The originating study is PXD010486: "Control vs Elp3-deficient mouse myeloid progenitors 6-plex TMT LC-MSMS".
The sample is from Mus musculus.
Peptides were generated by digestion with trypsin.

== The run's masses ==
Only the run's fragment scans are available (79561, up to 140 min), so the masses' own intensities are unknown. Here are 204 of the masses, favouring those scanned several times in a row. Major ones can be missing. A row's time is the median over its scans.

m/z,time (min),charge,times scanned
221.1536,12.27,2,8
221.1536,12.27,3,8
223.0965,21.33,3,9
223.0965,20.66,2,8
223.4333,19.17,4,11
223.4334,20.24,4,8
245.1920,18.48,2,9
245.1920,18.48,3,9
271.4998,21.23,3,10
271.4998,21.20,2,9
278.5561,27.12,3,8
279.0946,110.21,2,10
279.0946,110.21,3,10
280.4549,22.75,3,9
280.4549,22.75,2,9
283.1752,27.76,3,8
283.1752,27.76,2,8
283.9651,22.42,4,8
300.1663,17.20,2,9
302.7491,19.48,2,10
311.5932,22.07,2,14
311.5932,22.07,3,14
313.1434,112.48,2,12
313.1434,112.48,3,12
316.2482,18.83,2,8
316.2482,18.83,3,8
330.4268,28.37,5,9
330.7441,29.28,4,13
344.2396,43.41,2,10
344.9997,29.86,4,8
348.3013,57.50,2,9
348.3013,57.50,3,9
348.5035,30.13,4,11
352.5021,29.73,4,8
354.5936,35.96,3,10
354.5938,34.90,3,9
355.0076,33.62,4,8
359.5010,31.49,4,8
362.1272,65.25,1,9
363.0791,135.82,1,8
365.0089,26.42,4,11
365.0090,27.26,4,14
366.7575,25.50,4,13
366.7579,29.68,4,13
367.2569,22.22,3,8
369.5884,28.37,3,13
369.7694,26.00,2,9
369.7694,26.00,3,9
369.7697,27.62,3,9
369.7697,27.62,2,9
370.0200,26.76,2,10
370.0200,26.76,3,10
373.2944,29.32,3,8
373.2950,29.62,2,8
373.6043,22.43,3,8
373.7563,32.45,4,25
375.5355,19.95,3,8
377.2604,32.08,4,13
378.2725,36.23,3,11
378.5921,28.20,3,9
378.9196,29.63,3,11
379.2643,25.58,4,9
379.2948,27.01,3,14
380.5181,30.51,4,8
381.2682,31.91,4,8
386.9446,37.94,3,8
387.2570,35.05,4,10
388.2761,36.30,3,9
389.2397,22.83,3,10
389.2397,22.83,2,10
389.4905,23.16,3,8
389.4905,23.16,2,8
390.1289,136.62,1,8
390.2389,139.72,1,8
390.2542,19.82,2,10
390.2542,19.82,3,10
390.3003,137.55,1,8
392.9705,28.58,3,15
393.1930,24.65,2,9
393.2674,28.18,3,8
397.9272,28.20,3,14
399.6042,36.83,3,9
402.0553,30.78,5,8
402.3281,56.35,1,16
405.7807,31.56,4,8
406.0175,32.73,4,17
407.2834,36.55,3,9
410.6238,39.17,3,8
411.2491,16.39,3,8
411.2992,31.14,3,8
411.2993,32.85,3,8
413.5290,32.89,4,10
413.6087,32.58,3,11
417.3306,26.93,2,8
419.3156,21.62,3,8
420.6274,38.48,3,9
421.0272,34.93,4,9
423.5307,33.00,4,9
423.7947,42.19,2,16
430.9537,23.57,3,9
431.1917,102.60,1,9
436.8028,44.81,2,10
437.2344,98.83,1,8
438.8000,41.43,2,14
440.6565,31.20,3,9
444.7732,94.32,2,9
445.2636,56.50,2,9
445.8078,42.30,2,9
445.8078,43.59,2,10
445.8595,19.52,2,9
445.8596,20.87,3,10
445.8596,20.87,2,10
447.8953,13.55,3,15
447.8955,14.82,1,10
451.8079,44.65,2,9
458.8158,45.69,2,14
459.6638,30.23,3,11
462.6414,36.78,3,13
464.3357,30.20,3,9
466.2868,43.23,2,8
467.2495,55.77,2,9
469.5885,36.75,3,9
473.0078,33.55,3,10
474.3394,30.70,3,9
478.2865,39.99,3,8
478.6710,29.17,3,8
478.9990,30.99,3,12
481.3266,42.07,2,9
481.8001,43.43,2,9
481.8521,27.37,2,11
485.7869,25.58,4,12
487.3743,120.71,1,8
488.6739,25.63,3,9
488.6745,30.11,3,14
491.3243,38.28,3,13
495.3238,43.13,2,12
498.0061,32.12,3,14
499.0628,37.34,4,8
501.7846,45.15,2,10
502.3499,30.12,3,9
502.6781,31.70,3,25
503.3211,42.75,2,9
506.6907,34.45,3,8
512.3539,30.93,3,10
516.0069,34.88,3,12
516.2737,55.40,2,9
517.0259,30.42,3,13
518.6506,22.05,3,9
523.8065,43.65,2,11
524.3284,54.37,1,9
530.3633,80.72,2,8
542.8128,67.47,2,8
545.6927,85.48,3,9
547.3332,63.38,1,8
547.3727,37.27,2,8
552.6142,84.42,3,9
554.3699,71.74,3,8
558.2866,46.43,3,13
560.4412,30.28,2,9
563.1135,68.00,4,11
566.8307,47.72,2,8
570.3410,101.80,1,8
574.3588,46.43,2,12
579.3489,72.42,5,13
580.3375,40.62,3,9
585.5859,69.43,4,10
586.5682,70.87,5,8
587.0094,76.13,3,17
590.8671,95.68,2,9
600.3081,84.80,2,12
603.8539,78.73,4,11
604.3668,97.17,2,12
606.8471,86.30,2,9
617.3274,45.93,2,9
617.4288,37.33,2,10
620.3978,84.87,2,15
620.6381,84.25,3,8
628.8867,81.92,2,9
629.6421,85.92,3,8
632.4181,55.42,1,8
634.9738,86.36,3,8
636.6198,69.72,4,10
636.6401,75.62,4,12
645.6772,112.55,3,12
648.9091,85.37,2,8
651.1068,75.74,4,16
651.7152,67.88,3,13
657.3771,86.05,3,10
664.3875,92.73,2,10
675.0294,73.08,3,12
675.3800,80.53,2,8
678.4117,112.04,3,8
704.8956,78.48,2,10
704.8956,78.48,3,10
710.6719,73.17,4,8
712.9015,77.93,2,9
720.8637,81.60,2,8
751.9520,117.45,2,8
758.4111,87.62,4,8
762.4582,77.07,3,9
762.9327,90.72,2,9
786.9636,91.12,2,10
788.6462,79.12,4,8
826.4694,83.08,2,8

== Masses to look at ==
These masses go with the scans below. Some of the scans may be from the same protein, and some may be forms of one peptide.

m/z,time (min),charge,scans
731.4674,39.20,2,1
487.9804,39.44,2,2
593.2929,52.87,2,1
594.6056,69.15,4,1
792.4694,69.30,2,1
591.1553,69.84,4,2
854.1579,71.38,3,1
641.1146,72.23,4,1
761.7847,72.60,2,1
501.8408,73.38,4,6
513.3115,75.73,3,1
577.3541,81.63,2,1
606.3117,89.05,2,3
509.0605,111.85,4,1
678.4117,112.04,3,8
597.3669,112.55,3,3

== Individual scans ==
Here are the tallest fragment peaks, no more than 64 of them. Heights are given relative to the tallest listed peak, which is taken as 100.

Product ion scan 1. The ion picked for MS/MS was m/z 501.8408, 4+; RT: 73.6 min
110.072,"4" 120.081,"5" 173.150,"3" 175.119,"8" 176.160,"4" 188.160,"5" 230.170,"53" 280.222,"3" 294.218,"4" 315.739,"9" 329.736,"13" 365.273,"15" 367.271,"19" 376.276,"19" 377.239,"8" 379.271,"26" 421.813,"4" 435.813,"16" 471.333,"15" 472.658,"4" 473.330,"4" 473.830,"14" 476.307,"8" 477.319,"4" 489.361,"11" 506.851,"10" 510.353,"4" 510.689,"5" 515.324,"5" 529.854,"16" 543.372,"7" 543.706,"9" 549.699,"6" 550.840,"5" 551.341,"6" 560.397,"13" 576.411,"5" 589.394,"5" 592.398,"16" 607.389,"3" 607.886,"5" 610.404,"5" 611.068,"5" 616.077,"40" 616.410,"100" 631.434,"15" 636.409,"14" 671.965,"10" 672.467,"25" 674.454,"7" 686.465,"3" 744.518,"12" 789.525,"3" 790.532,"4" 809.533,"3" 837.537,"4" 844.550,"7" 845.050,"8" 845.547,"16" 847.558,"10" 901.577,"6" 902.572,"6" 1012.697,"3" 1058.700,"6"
Peak assignments: immonium F (120.081), whole tag (230.170), y2++ (367.271), y1 (376.276), b1 (377.239), y6+++ (472.658), b4++ (473.830), b2 (476.307), y7+++ (510.353), y7+++ iso1 (510.689), y5++ (529.854), y8+++ (543.372), y8+++ iso1 (543.706), b3 (589.394), b7++ (636.409), y5 (1058.700)
Proposed sequence: [TMT6plex]-FVIK[TMT6plex]PIDK[TMT6plex]K[TMT6plex]
Posterior probability: 99%
Further peaks fit a co-eluting peptide: [TMT6plex]-K[TMT6plex]AVLAALK[TMT6plex] (3+, m/z 501.02): y2 (489.361), y3 (560.397), y4 (631.434), y5 (744.518), b6 (1012.697)

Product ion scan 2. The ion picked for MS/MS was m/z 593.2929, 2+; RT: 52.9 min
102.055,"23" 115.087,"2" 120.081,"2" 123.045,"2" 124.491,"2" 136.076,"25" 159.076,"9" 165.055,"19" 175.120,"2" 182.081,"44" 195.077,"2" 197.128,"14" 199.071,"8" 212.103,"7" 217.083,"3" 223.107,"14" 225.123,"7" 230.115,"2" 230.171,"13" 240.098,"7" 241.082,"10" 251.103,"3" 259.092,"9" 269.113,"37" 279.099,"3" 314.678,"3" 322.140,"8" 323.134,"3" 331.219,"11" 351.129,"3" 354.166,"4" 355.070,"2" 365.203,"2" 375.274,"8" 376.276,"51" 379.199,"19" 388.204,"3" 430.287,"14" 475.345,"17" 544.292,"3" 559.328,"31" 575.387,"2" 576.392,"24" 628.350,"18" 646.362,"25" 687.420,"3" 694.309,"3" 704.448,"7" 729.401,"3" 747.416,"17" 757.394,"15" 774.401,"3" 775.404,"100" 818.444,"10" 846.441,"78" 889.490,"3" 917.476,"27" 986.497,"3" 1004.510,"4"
Peak assignments: immonium E (102.055), immonium Y (136.076), AS internal (159.076), y1 (182.081), ES-H2O internal (199.071), AAS-H2O internal (212.103), ES internal (217.083), AAS internal (230.115), whole tag (230.171), y2-H2O (251.103), y2 (269.113), y3-H2O (322.140), b1 (331.219), b2 (430.287), b3 (559.328), b4-H2O (628.350), b4 (646.362), b5-H2O (757.394), b5 (775.404), a6 (818.444), b6 (846.441), b7 (917.476), b8-H2O (986.497), b8 (1004.510)
Proposed sequence: [TMT6plex]-TVESEAASY
Posterior probability: 90%

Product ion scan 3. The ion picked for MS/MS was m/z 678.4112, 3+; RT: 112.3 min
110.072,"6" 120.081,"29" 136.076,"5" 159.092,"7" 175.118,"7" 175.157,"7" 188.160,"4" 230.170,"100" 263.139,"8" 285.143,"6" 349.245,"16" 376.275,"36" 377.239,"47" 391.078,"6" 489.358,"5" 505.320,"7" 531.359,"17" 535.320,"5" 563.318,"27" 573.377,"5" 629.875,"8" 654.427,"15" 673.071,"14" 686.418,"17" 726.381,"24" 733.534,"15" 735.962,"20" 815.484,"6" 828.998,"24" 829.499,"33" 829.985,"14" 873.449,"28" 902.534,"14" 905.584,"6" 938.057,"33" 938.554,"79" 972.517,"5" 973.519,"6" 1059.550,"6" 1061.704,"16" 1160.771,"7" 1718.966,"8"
Peak assignments: immonium F (120.081), immonium Y (136.076), immonium W (159.092), whole tag (230.170), a1 (349.245), y1 (376.275), b1 (377.239), y5++ (531.359), a2 (535.320), b2 (563.318), y7++ (654.427), b3 (726.381), y2 (733.534), y8++ (735.962), y9++ (828.998), y9++ iso1 (829.499), b4 (873.449), b5 (972.517), b5 iso1 (973.519), b6 (1059.550), y5 (1061.704), y6 (1160.771)
Proposed sequence: [TMT6plex]-FWYFVSQLK[TMT6plex]K[TMT6plex]
Posterior probability: 99%

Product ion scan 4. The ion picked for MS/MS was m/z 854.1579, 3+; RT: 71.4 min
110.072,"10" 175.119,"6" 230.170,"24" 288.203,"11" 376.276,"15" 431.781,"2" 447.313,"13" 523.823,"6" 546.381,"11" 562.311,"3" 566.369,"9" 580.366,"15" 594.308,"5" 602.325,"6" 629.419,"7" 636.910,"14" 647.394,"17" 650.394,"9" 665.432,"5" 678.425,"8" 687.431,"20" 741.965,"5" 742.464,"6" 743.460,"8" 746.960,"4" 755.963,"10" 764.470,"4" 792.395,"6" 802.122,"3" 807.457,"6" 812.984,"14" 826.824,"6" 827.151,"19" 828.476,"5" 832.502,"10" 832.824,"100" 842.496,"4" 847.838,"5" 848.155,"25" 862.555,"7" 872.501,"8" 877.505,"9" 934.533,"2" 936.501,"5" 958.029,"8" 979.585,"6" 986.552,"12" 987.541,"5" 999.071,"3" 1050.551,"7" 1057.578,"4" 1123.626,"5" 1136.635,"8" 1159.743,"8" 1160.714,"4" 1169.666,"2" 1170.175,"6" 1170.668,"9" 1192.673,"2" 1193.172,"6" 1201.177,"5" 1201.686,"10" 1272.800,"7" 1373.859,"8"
Peak assignments: immonium H (110.072), whole tag (230.170), y1 (376.276), b4++ (431.781), y2 (447.313), b6++ (523.823), y3 (546.381), y8-CH4SO++ (562.311), b7++ (580.366), y8++ (594.308), y4-CH4SO (629.419), b8++ (636.910), b9-H2O++ (678.425), b9++ (687.431), y5-CH4SO (743.460), b10-H2O++ (746.960), b10++ (755.963), y5 (807.457), b11++ (812.984), parent-CH4SO+++ (832.824), parent-H2O+++ (848.155), b4 (862.555), y6-CH4SO (872.501), b12++ (877.505), b13++ (934.533), y6 (936.501), y7-CH4SO (986.552), y7 (1050.551), b15++ (1057.578), b8 (1272.800), b9 (1373.859)
Proposed sequence: [TMT6plex]-AGK[TMT6plex]FPSLLTHNENM[Oxidation]VAK[TMT6plex]
Posterior probability: 99%

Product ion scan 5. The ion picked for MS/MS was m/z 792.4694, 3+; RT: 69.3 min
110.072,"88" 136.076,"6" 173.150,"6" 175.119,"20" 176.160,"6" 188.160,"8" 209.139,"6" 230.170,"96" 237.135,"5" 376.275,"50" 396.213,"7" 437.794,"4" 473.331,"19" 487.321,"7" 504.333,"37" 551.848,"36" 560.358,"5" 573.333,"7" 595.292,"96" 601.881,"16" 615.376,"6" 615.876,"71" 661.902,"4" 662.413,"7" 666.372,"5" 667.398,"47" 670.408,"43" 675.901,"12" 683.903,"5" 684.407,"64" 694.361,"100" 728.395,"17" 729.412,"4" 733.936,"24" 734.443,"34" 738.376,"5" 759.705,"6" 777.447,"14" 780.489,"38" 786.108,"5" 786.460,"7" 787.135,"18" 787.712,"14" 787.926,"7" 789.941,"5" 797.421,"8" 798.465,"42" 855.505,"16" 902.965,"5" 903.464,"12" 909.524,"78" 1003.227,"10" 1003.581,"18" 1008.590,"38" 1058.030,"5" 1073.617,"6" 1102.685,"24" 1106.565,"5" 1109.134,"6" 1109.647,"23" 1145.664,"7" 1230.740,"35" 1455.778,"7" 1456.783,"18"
Peak assignments: immonium H (110.072), immonium Y (136.076), HV-CO internal (209.139), whole tag (230.170), HV internal (237.135), y1 (376.275), b4++ (437.794), b5++ (487.321), y2 (504.333), b6++ (551.848), y7++ (573.333), b7++ (615.876), y3 (667.398), b8-NH3++ (675.901), b8++ (684.407), b9++ (733.936), b9++ iso1 (734.443), y4 (780.489), parent-H2O+++ (786.460), b10-NH3++ (789.941), b10++ (798.465), y5 (909.524), y6 (1008.590), b6 (1102.685), y7 (1145.664), b7 (1230.740)
Proposed sequence: [TMT6plex]-LK[TMT6plex]SSVEQHVELYQK[TMT6plex]
Posterior probability: 99%

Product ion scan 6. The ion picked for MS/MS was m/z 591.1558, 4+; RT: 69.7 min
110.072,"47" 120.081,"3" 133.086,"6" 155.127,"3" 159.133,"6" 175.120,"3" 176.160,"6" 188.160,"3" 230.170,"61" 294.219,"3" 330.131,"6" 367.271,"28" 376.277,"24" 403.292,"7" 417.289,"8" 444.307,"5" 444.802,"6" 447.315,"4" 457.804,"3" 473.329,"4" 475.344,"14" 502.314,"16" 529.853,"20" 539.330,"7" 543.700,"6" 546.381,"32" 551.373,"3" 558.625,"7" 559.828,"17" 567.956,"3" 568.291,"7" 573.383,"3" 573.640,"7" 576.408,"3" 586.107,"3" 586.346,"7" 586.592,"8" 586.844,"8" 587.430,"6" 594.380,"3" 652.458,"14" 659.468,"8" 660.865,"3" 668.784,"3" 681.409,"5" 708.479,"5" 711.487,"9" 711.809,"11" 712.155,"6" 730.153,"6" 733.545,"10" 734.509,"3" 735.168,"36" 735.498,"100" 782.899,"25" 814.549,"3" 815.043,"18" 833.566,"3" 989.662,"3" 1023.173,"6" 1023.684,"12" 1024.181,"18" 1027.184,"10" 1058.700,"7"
Compared with scan 1, this peptide measures about 357.26 Da heavier. Recurring here: that scan's y1, y2++, y5 and y5++. Moved by the same mass, divided by the ion's charge: scan 1's b2 to 833.566 (b3 here), b4++ to 652.458 (b5++ here), b7++ to 815.043 (b8++ here).
Peak assignments: immonium F (120.081), whole tag (230.170), b1++ (294.219), y2++ (367.271), y1 (376.277), b3++ (417.289), y5++ (529.853), b8+++ (543.700), b1 (587.430), b5++ (652.458), y6++ (708.479), y2 (733.545), b8++ (815.043), b3 (833.566), y5 (1058.700)
Proposed sequence: [TMT6plex]-K[TMT6plex]FVIK[TMT6plex]PIDK[TMT6plex]K[TMT6plex]
Posterior probability: 99%

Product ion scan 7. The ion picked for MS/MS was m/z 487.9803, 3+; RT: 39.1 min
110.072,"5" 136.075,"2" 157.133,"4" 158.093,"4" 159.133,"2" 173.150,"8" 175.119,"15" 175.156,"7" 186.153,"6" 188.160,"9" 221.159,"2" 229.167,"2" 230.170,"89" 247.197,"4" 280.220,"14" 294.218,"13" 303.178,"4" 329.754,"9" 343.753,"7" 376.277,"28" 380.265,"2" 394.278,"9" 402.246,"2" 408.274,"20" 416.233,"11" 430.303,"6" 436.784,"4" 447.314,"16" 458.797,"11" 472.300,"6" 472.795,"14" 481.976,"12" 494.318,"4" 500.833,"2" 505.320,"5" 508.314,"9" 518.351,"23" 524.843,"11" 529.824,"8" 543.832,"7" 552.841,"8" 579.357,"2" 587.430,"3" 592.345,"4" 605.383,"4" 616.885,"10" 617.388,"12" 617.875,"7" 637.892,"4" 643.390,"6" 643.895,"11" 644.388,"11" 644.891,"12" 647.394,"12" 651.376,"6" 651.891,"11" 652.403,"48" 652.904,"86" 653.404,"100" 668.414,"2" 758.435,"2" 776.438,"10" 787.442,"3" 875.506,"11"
Peak assignments: whole tag (230.170), b1++ (294.218), b2++ (343.753), y1 (376.277), b3++ (408.274), y2 (447.314), b4++ (472.795), parent-H2O+++ (481.976), b5++ (508.314), y3 (518.351), b6++ (543.832), b1 (587.430), y4 (647.394), y5 (776.438), y6 (875.506)
Proposed sequence: [TMT6plex]-K[TMT6plex]VEEAAK[TMT6plex]
Posterior probability: 99%

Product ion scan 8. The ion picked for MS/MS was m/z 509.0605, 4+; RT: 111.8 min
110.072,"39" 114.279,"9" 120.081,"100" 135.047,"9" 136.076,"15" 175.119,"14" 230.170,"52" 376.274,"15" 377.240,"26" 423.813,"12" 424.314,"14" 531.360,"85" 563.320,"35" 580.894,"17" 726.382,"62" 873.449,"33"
Same neutral mass as scan 3, at another charge and at about the same time. Shared peaks include that scan's b1, b2, b3, b4, y1 and y5++.
Peak assignments: immonium F (120.081), immonium Y (136.076), whole tag (230.170), y1 (376.274), b1 (377.240), y3++ (423.813), y5++ (531.360), b2 (563.320), y6++ (580.894), b3 (726.382), b4 (873.449)
Proposed sequence: [TMT6plex]-FWYFVSQLK[TMT6plex]K[TMT6plex]
Posterior probability: 99%

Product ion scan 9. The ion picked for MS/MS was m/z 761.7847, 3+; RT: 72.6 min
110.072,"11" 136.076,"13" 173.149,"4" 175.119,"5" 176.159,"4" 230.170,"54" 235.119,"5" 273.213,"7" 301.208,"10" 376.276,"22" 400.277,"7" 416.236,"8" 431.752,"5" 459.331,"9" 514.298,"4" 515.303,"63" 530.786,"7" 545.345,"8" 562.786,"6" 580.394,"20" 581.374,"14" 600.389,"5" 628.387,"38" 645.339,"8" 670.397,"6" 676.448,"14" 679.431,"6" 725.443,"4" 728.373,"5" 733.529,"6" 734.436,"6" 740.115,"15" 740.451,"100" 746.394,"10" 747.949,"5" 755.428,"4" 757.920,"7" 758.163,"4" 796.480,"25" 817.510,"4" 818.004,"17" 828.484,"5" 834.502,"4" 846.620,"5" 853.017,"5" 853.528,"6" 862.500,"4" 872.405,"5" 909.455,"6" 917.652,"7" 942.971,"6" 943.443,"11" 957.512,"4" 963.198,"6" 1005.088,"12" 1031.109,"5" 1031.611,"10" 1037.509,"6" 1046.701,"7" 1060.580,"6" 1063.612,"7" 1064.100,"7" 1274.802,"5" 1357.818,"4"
Peak assignments: immonium H (110.072), whole tag (230.170), a1 (273.213), b1 (301.208), y1 (376.276), b2 (400.277), b6++ (431.752), y4++ (459.331), b3 (515.303), b8++ (562.786), y6++ (580.394), a4 (600.389), b4 (628.387), b5 (725.443), y2 (733.529), parent-CH4SO+++ (740.451), y10-CH4SO++ (796.480), y10++ (828.484), a6 (834.502), y3 (846.620), b6 (862.500), y4 (917.652), y5 (1046.701), y7 (1274.802)
Proposed sequence: [TMT6plex]-AVDIPHM[Oxidation]DIEALK[TMT6plex]K[TMT6plex]
Posterior probability: 99%

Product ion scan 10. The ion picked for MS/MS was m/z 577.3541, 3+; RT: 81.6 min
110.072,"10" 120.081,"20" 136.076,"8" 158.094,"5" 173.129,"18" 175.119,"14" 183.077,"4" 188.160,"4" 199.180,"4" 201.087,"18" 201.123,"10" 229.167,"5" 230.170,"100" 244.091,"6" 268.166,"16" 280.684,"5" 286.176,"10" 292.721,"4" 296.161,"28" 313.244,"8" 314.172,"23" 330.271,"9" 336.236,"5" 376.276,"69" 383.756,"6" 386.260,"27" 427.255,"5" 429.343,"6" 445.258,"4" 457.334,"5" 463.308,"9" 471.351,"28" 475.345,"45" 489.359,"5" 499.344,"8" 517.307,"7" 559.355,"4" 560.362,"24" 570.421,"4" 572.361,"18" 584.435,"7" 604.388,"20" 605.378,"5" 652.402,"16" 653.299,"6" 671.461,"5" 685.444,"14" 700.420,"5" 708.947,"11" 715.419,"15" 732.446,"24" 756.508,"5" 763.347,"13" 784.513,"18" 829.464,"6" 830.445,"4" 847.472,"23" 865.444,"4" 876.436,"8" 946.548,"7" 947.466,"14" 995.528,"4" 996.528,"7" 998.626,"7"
Peak assignments: SL-CO internal (173.129), b2-H2O (183.077), b2 (201.087), SL internal (201.123), whole tag (230.170), DQ internal (244.091), a3 (286.176), b3-H2O (296.161), b3 (314.172), y1 (376.276), b5-H2O++ (383.756), b4 (427.255), y2-H2O (457.334), LK[TMT6plex] internal (471.351), y2 (475.345), LK[TMT6plex]V internal (570.421), K[TMT6plex]VD internal (572.361), LLK[TMT6plex] internal (584.435), y3 (604.388), y7++ (652.402), LK[TMT6plex]VD internal (685.444), K[TMT6plex]VDQ internal (700.420), y8++ (708.947), y4-NH3 (715.419), y4 (732.446), b5 (784.513), y5-H2O (829.464), y5-NH3 (830.445), y5 (847.472), y6 (946.548)
Proposed sequence: [Acetyl]-ASLLK[TMT6plex]VDQEVK[TMT6plex]
Posterior probability: 99%

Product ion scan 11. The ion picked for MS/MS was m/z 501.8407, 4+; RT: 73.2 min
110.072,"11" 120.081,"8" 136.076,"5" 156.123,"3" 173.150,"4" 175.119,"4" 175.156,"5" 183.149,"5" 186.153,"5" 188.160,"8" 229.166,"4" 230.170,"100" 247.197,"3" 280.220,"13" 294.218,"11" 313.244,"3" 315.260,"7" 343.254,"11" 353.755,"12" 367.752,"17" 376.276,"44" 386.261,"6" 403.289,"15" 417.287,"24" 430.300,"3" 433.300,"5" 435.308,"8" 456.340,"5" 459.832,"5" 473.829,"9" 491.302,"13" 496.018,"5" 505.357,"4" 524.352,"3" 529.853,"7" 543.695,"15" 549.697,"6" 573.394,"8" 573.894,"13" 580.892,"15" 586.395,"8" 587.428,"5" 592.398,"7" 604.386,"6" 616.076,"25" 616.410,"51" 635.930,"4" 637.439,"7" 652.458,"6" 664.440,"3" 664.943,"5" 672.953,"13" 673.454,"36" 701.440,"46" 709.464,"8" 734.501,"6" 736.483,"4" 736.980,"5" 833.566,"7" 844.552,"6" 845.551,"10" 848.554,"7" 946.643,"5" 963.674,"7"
Compared with scan 6, the neutral mass is about 357.26 Da lighter. Shared peaks include that scan's b1, b1++, b3, b3++, b5++, b8+++ and y1. Moved by the same mass, divided by the ion's charge: scan 6's y5 to 701.440 (y4 here), y6++ to 529.853 (y5++ here).
Peak assignments: immonium F (120.081), whole tag (230.170), b1++ (294.218), b2++ (367.752), y1 (376.276), b3++ (417.287), b5+++ (435.308), b4++ (473.829), y2 (491.302), b7+++ (505.357), y5++ (529.853), b8+++ (543.695), y6++ (586.395), b1 (587.428), y3 (604.386), y7++ (635.930), b5++ (652.458), y4 (701.440), y8++ (709.464), b2 (734.501), b3 (833.566), b4 (946.643)
Proposed sequence: [TMT6plex]-K[TMT6plex]FVIK[TMT6plex]PIDK[TMT6plex]
Posterior probability: 99%

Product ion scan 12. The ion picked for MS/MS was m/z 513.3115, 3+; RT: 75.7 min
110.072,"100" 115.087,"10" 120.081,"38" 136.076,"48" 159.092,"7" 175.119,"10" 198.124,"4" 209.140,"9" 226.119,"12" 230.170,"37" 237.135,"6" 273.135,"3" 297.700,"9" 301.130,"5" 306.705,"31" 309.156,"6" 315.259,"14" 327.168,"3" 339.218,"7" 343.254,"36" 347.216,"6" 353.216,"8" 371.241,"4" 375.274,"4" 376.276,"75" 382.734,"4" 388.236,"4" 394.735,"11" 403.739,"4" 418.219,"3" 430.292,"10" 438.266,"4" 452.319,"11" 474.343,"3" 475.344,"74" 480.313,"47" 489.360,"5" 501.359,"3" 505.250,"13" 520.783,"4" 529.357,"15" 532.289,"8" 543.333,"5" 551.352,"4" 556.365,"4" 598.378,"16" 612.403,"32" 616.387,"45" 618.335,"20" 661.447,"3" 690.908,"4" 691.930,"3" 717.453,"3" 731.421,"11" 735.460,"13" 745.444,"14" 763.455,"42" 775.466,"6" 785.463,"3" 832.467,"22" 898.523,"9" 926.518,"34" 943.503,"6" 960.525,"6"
Peak assignments: immonium H (110.072), immonium F (120.081), immonium Y (136.076), HV-CO internal (209.140), whole tag (230.170), HV internal (237.135), YH-CO internal (273.135), YH internal (301.130), y3++ (306.705), a1 (315.259), b1 (343.254), y1 (376.276), y4++ (388.236), y2 (475.344), a3 (501.359), b3 (529.357), b7++ (532.289), b4-H2O (598.378), y3 (612.403), b4 (616.387), a5 (735.460), b5-H2O (745.444), b5 (763.455), y4 (775.466), a6 (898.523), b6 (926.518)
Proposed sequence: [TMT6plex]-ISVSFYHVK[TMT6plex]
Posterior probability: 99%
Further peaks fit a co-eluting peptide: [TMT6plex]-IHPQTIISGWR (3+, m/z 512.97): y1 (175.119), y3 (418.219), b2 (480.313), y4 (505.250), y5 (618.335), y6 (731.421), y7 (832.467), y8 (960.525)

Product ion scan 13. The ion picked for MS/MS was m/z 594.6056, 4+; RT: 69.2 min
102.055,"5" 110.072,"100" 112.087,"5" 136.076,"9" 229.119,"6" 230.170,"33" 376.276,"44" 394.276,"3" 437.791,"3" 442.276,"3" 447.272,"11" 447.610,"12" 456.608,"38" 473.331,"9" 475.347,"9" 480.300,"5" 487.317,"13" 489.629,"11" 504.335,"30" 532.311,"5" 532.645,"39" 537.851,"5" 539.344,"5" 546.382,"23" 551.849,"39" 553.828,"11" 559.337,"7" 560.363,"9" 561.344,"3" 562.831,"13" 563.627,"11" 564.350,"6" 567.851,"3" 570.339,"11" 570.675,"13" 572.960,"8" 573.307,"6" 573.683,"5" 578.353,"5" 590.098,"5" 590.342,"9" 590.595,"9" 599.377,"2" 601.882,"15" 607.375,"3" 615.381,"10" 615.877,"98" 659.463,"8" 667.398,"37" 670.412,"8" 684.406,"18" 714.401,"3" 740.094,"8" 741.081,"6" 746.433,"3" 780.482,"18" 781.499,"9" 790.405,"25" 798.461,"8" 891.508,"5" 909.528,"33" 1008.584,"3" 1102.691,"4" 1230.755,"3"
Same neutral mass as scan 5, in a different charge state and at about the same time. Recurring here: that scan's b8++, b10++, y1, y2, y3, y4, y5 and y6.
Peak assignments: immonium E (102.055), immonium H (110.072), immonium Y (136.076), VE internal (229.119), whole tag (230.170), y1 (376.276), b3++ (394.276), b4++ (437.791), b8+++ (456.608), b9+++ (489.629), y2 (504.335), b10+++ (532.645), b6++ (551.849), b11+++ (570.339), b11+++ iso1 (570.675), parent-H2O++++ (590.098), parent-NH3++++ (590.342), parent-NH3++++ iso1 (590.595), b7++ (615.877), y3 (667.398), b8++ (684.406), y4 (780.482), b10++ (798.461), y5-H2O (891.508), y5 (909.528), y6 (1008.584), b6 (1102.691), b7 (1230.755)
Proposed sequence: [TMT6plex]-LK[TMT6plex]SSVEQHVELYQK[TMT6plex]
Posterior probability: 99%

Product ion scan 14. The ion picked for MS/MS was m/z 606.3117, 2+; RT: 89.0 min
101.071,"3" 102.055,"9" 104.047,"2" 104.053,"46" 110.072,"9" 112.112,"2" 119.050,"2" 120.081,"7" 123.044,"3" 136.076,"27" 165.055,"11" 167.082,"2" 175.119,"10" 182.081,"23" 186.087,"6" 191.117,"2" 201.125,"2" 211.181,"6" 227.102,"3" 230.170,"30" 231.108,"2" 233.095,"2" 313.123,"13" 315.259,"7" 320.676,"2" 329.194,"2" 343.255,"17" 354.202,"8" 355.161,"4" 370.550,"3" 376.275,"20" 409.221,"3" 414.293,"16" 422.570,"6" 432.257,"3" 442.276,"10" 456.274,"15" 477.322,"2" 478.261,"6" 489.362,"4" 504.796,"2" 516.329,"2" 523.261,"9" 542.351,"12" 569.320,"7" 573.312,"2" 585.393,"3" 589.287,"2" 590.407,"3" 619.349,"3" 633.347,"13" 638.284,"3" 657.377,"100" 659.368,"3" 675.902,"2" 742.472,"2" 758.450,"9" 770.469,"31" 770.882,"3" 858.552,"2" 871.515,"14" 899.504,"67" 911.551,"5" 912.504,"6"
Peak assignments: immonium Q (101.071), immonium E (102.055), immonium M (104.053), immonium Y (136.076), y1 (182.081), whole tag (230.170), y2 (313.123), a1 (315.259), b1 (343.255), b2 (414.293), b3 (542.351), b4 (657.377), a5 (742.472), b5 (770.469), a6 (871.515), b6 (899.504)
Proposed sequence: [TMT6plex]-IAQDLEMY
Posterior probability: 99%

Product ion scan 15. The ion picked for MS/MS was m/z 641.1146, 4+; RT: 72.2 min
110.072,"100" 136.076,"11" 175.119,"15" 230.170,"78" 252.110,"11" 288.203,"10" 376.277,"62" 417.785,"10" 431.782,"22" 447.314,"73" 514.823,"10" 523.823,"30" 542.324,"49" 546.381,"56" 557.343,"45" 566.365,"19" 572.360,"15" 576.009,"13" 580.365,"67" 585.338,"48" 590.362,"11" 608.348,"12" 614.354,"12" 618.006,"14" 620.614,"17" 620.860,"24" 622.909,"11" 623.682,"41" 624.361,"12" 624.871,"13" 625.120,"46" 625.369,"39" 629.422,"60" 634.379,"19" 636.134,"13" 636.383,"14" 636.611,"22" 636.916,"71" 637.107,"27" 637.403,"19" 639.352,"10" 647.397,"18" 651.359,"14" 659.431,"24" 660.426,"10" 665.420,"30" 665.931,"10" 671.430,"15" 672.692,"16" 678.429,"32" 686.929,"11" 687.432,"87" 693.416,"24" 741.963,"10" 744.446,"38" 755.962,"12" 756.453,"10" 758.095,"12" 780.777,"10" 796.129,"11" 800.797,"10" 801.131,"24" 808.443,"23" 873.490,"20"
Against scan 4, this peptide measures about 0.98 Da heavier. Shared peaks include that scan's b4++, b6++, b7++, b9++, b10++, y1, y2 and y3. Moved by the same mass: scan 4's y5 to 808.443.
Peak assignments: immonium H (110.072), whole tag (230.170), HN internal (252.110), y1 (376.277), b4++ (431.782), y2 (447.314), b6-H2O++ (514.823), b6++ (523.823), b11+++ (542.324), y3 (546.381), b7++ (580.365), b12+++ (585.338), b13+++ (623.682), parent-CH4SO++++ (625.120), parent-CH4SO++++ iso1 (625.369), y4-CH4SO (629.422), parent-H2O++++ (636.611), b14+++ (672.692), b9-H2O++ (678.429), b9++ (687.432), y4 (693.416), y5-CH4SO (744.446), b10++ (755.962), y5 (808.443), y6-CH4SO (873.490)
Proposed sequence: [TMT6plex]-AGK[TMT6plex]FPSLLTHNEN[Deamidated]M[Oxidation]VAK[TMT6plex]
Posterior probability: 90%
Alternatives: [TMT6plex]-AGK[TMT6plex]FPSLLTHN[Deamidated]ENM[Oxidation]VAK[TMT6plex] (prob. 10%)
Positional isomers that this scan does not fully resolve.

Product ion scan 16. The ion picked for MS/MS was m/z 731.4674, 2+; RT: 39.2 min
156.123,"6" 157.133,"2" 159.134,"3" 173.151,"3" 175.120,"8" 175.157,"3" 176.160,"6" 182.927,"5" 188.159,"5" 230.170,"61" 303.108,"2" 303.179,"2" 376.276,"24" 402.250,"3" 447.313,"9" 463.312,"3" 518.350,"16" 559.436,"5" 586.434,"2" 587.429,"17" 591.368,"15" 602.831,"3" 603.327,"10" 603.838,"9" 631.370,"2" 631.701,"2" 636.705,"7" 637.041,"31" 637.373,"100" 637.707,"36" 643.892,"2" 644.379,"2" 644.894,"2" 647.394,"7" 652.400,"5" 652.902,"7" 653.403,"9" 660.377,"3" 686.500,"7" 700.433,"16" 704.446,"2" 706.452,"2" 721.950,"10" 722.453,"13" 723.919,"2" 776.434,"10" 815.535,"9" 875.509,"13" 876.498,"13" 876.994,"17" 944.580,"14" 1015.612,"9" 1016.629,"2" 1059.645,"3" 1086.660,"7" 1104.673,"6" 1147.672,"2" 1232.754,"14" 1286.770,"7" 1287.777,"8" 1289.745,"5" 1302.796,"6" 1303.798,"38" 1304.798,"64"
Same neutral mass as scan 7, in a different charge state and at about the same time. Shared peaks include scan 7's b1, y1, y2, y3, y4, y5 and y6.
Peak assignments: whole tag (230.170), y1 (376.276), y2 (447.313), y3 (518.350), a1 (559.436), b1 (587.429), y4 (647.394), b2 (686.500), parent-H2O++ (722.453), y5 (776.434), b3 (815.535), y6 (875.509), b4 (944.580), b5 (1015.612), b6 (1086.660)
Proposed sequence: [TMT6plex]-K[TMT6plex]VEEAAK[TMT6plex]
Posterior probability: 99%

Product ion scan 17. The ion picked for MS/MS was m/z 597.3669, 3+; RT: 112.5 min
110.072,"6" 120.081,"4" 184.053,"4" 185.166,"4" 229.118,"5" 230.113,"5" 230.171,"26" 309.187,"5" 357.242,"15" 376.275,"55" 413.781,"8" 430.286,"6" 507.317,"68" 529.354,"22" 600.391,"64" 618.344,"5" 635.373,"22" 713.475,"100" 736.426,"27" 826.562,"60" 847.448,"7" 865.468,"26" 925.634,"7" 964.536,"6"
Peak assignments: VE internal (229.118), TQ internal (230.113), whole tag (230.171), y1 (376.275), b2 (430.286), y2 (507.317), b3 (529.354), b4 (600.391), y3-NH3 (618.344), y3 (635.373), b5 (713.475), y4 (736.426), b6 (826.562), y5-H2O (847.448), y5 (865.468), b7 (925.634), y6 (964.536)
Proposed sequence: [TMT6plex]-SLVALLVETQMK[TMT6plex]
Posterior probability: 99%

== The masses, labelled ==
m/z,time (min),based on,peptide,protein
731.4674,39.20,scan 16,[TMT6plex]-K[TMT6plex]VEEAAK[TMT6plex],Smarcc2
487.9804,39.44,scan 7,[TMT6plex]-K[TMT6plex]VEEAAK[TMT6plex],Smarcc2
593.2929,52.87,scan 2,[TMT6plex]-TVESEAASY,Psme3
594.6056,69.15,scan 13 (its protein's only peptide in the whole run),[TMT6plex]-LK[TMT6plex]SSVEQHVELYQK[TMT6plex],Tgfb1 (rests on one peptide)
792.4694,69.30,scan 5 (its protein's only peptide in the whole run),[TMT6plex]-LK[TMT6plex]SSVEQHVELYQK[TMT6plex],Tgfb1 (rests on one peptide)
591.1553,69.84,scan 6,[TMT6plex]-K[TMT6plex]FVIK[TMT6plex]PIDK[TMT6plex]K[TMT6plex],Msn (or a close relative)
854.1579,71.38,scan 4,[TMT6plex]-AGK[TMT6plex]FPSLLTHNENM[Oxidation]VAK[TMT6plex],Rpl10a
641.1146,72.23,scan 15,[TMT6plex]-AGK[TMT6plex]FPSLLTHNEN[Deamidated]M[Oxidation]VAK[TMT6plex] (site uncertain),Rpl10a
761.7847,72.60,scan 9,[TMT6plex]-AVDIPHM[Oxidation]DIEALK[TMT6plex]K[TMT6plex],Rpl10a
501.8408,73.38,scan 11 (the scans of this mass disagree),[TMT6plex]-K[TMT6plex]FVIK[TMT6plex]PIDK[TMT6plex],Msn (or a close relative)
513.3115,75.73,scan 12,[TMT6plex]-ISVSFYHVK[TMT6plex],Eif3b
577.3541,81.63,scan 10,[Acetyl]-ASLLK[TMT6plex]VDQEVK[TMT6plex],Psme3
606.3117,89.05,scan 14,[TMT6plex]-IAQDLEMY,Msn (or a close relative)
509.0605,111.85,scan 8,[TMT6plex]-FWYFVSQLK[TMT6plex]K[TMT6plex],Rpl18a
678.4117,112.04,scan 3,[TMT6plex]-FWYFVSQLK[TMT6plex]K[TMT6plex],Rpl18a
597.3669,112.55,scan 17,[TMT6plex]-SLVALLVETQMK[TMT6plex],Smarcc2 (or a close relative)

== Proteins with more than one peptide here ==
- Scans 1, 6, 11 and 14: 4 peptides of Moesin (Msn, P26041). These scans cover residues 194-201 and 254-263 of its 577 residues. Each could also come from a close relative.
- Scans 2 and 10: 2 peptides of Proteasome activator complex subunit 3 (Psme3, P61290). These scans cover residues 2-12 and 167-175 of its 254 residues.
- Scans 4, 9 and 15: 2 peptides of Large ribosomal subunit protein uL1 (Rpl10a, P53026). These scans cover residues 79-92 and 131-147 of its 217 residues.
- Scans 7, 16 and 17: 2 peptides of SWI/SNF complex subunit SMARCC2 (Smarcc2, Q6PDG5). These scans cover residues 718-724 and 886-897 of its 1213 residues. 1 of the peptides could also come from a close relative.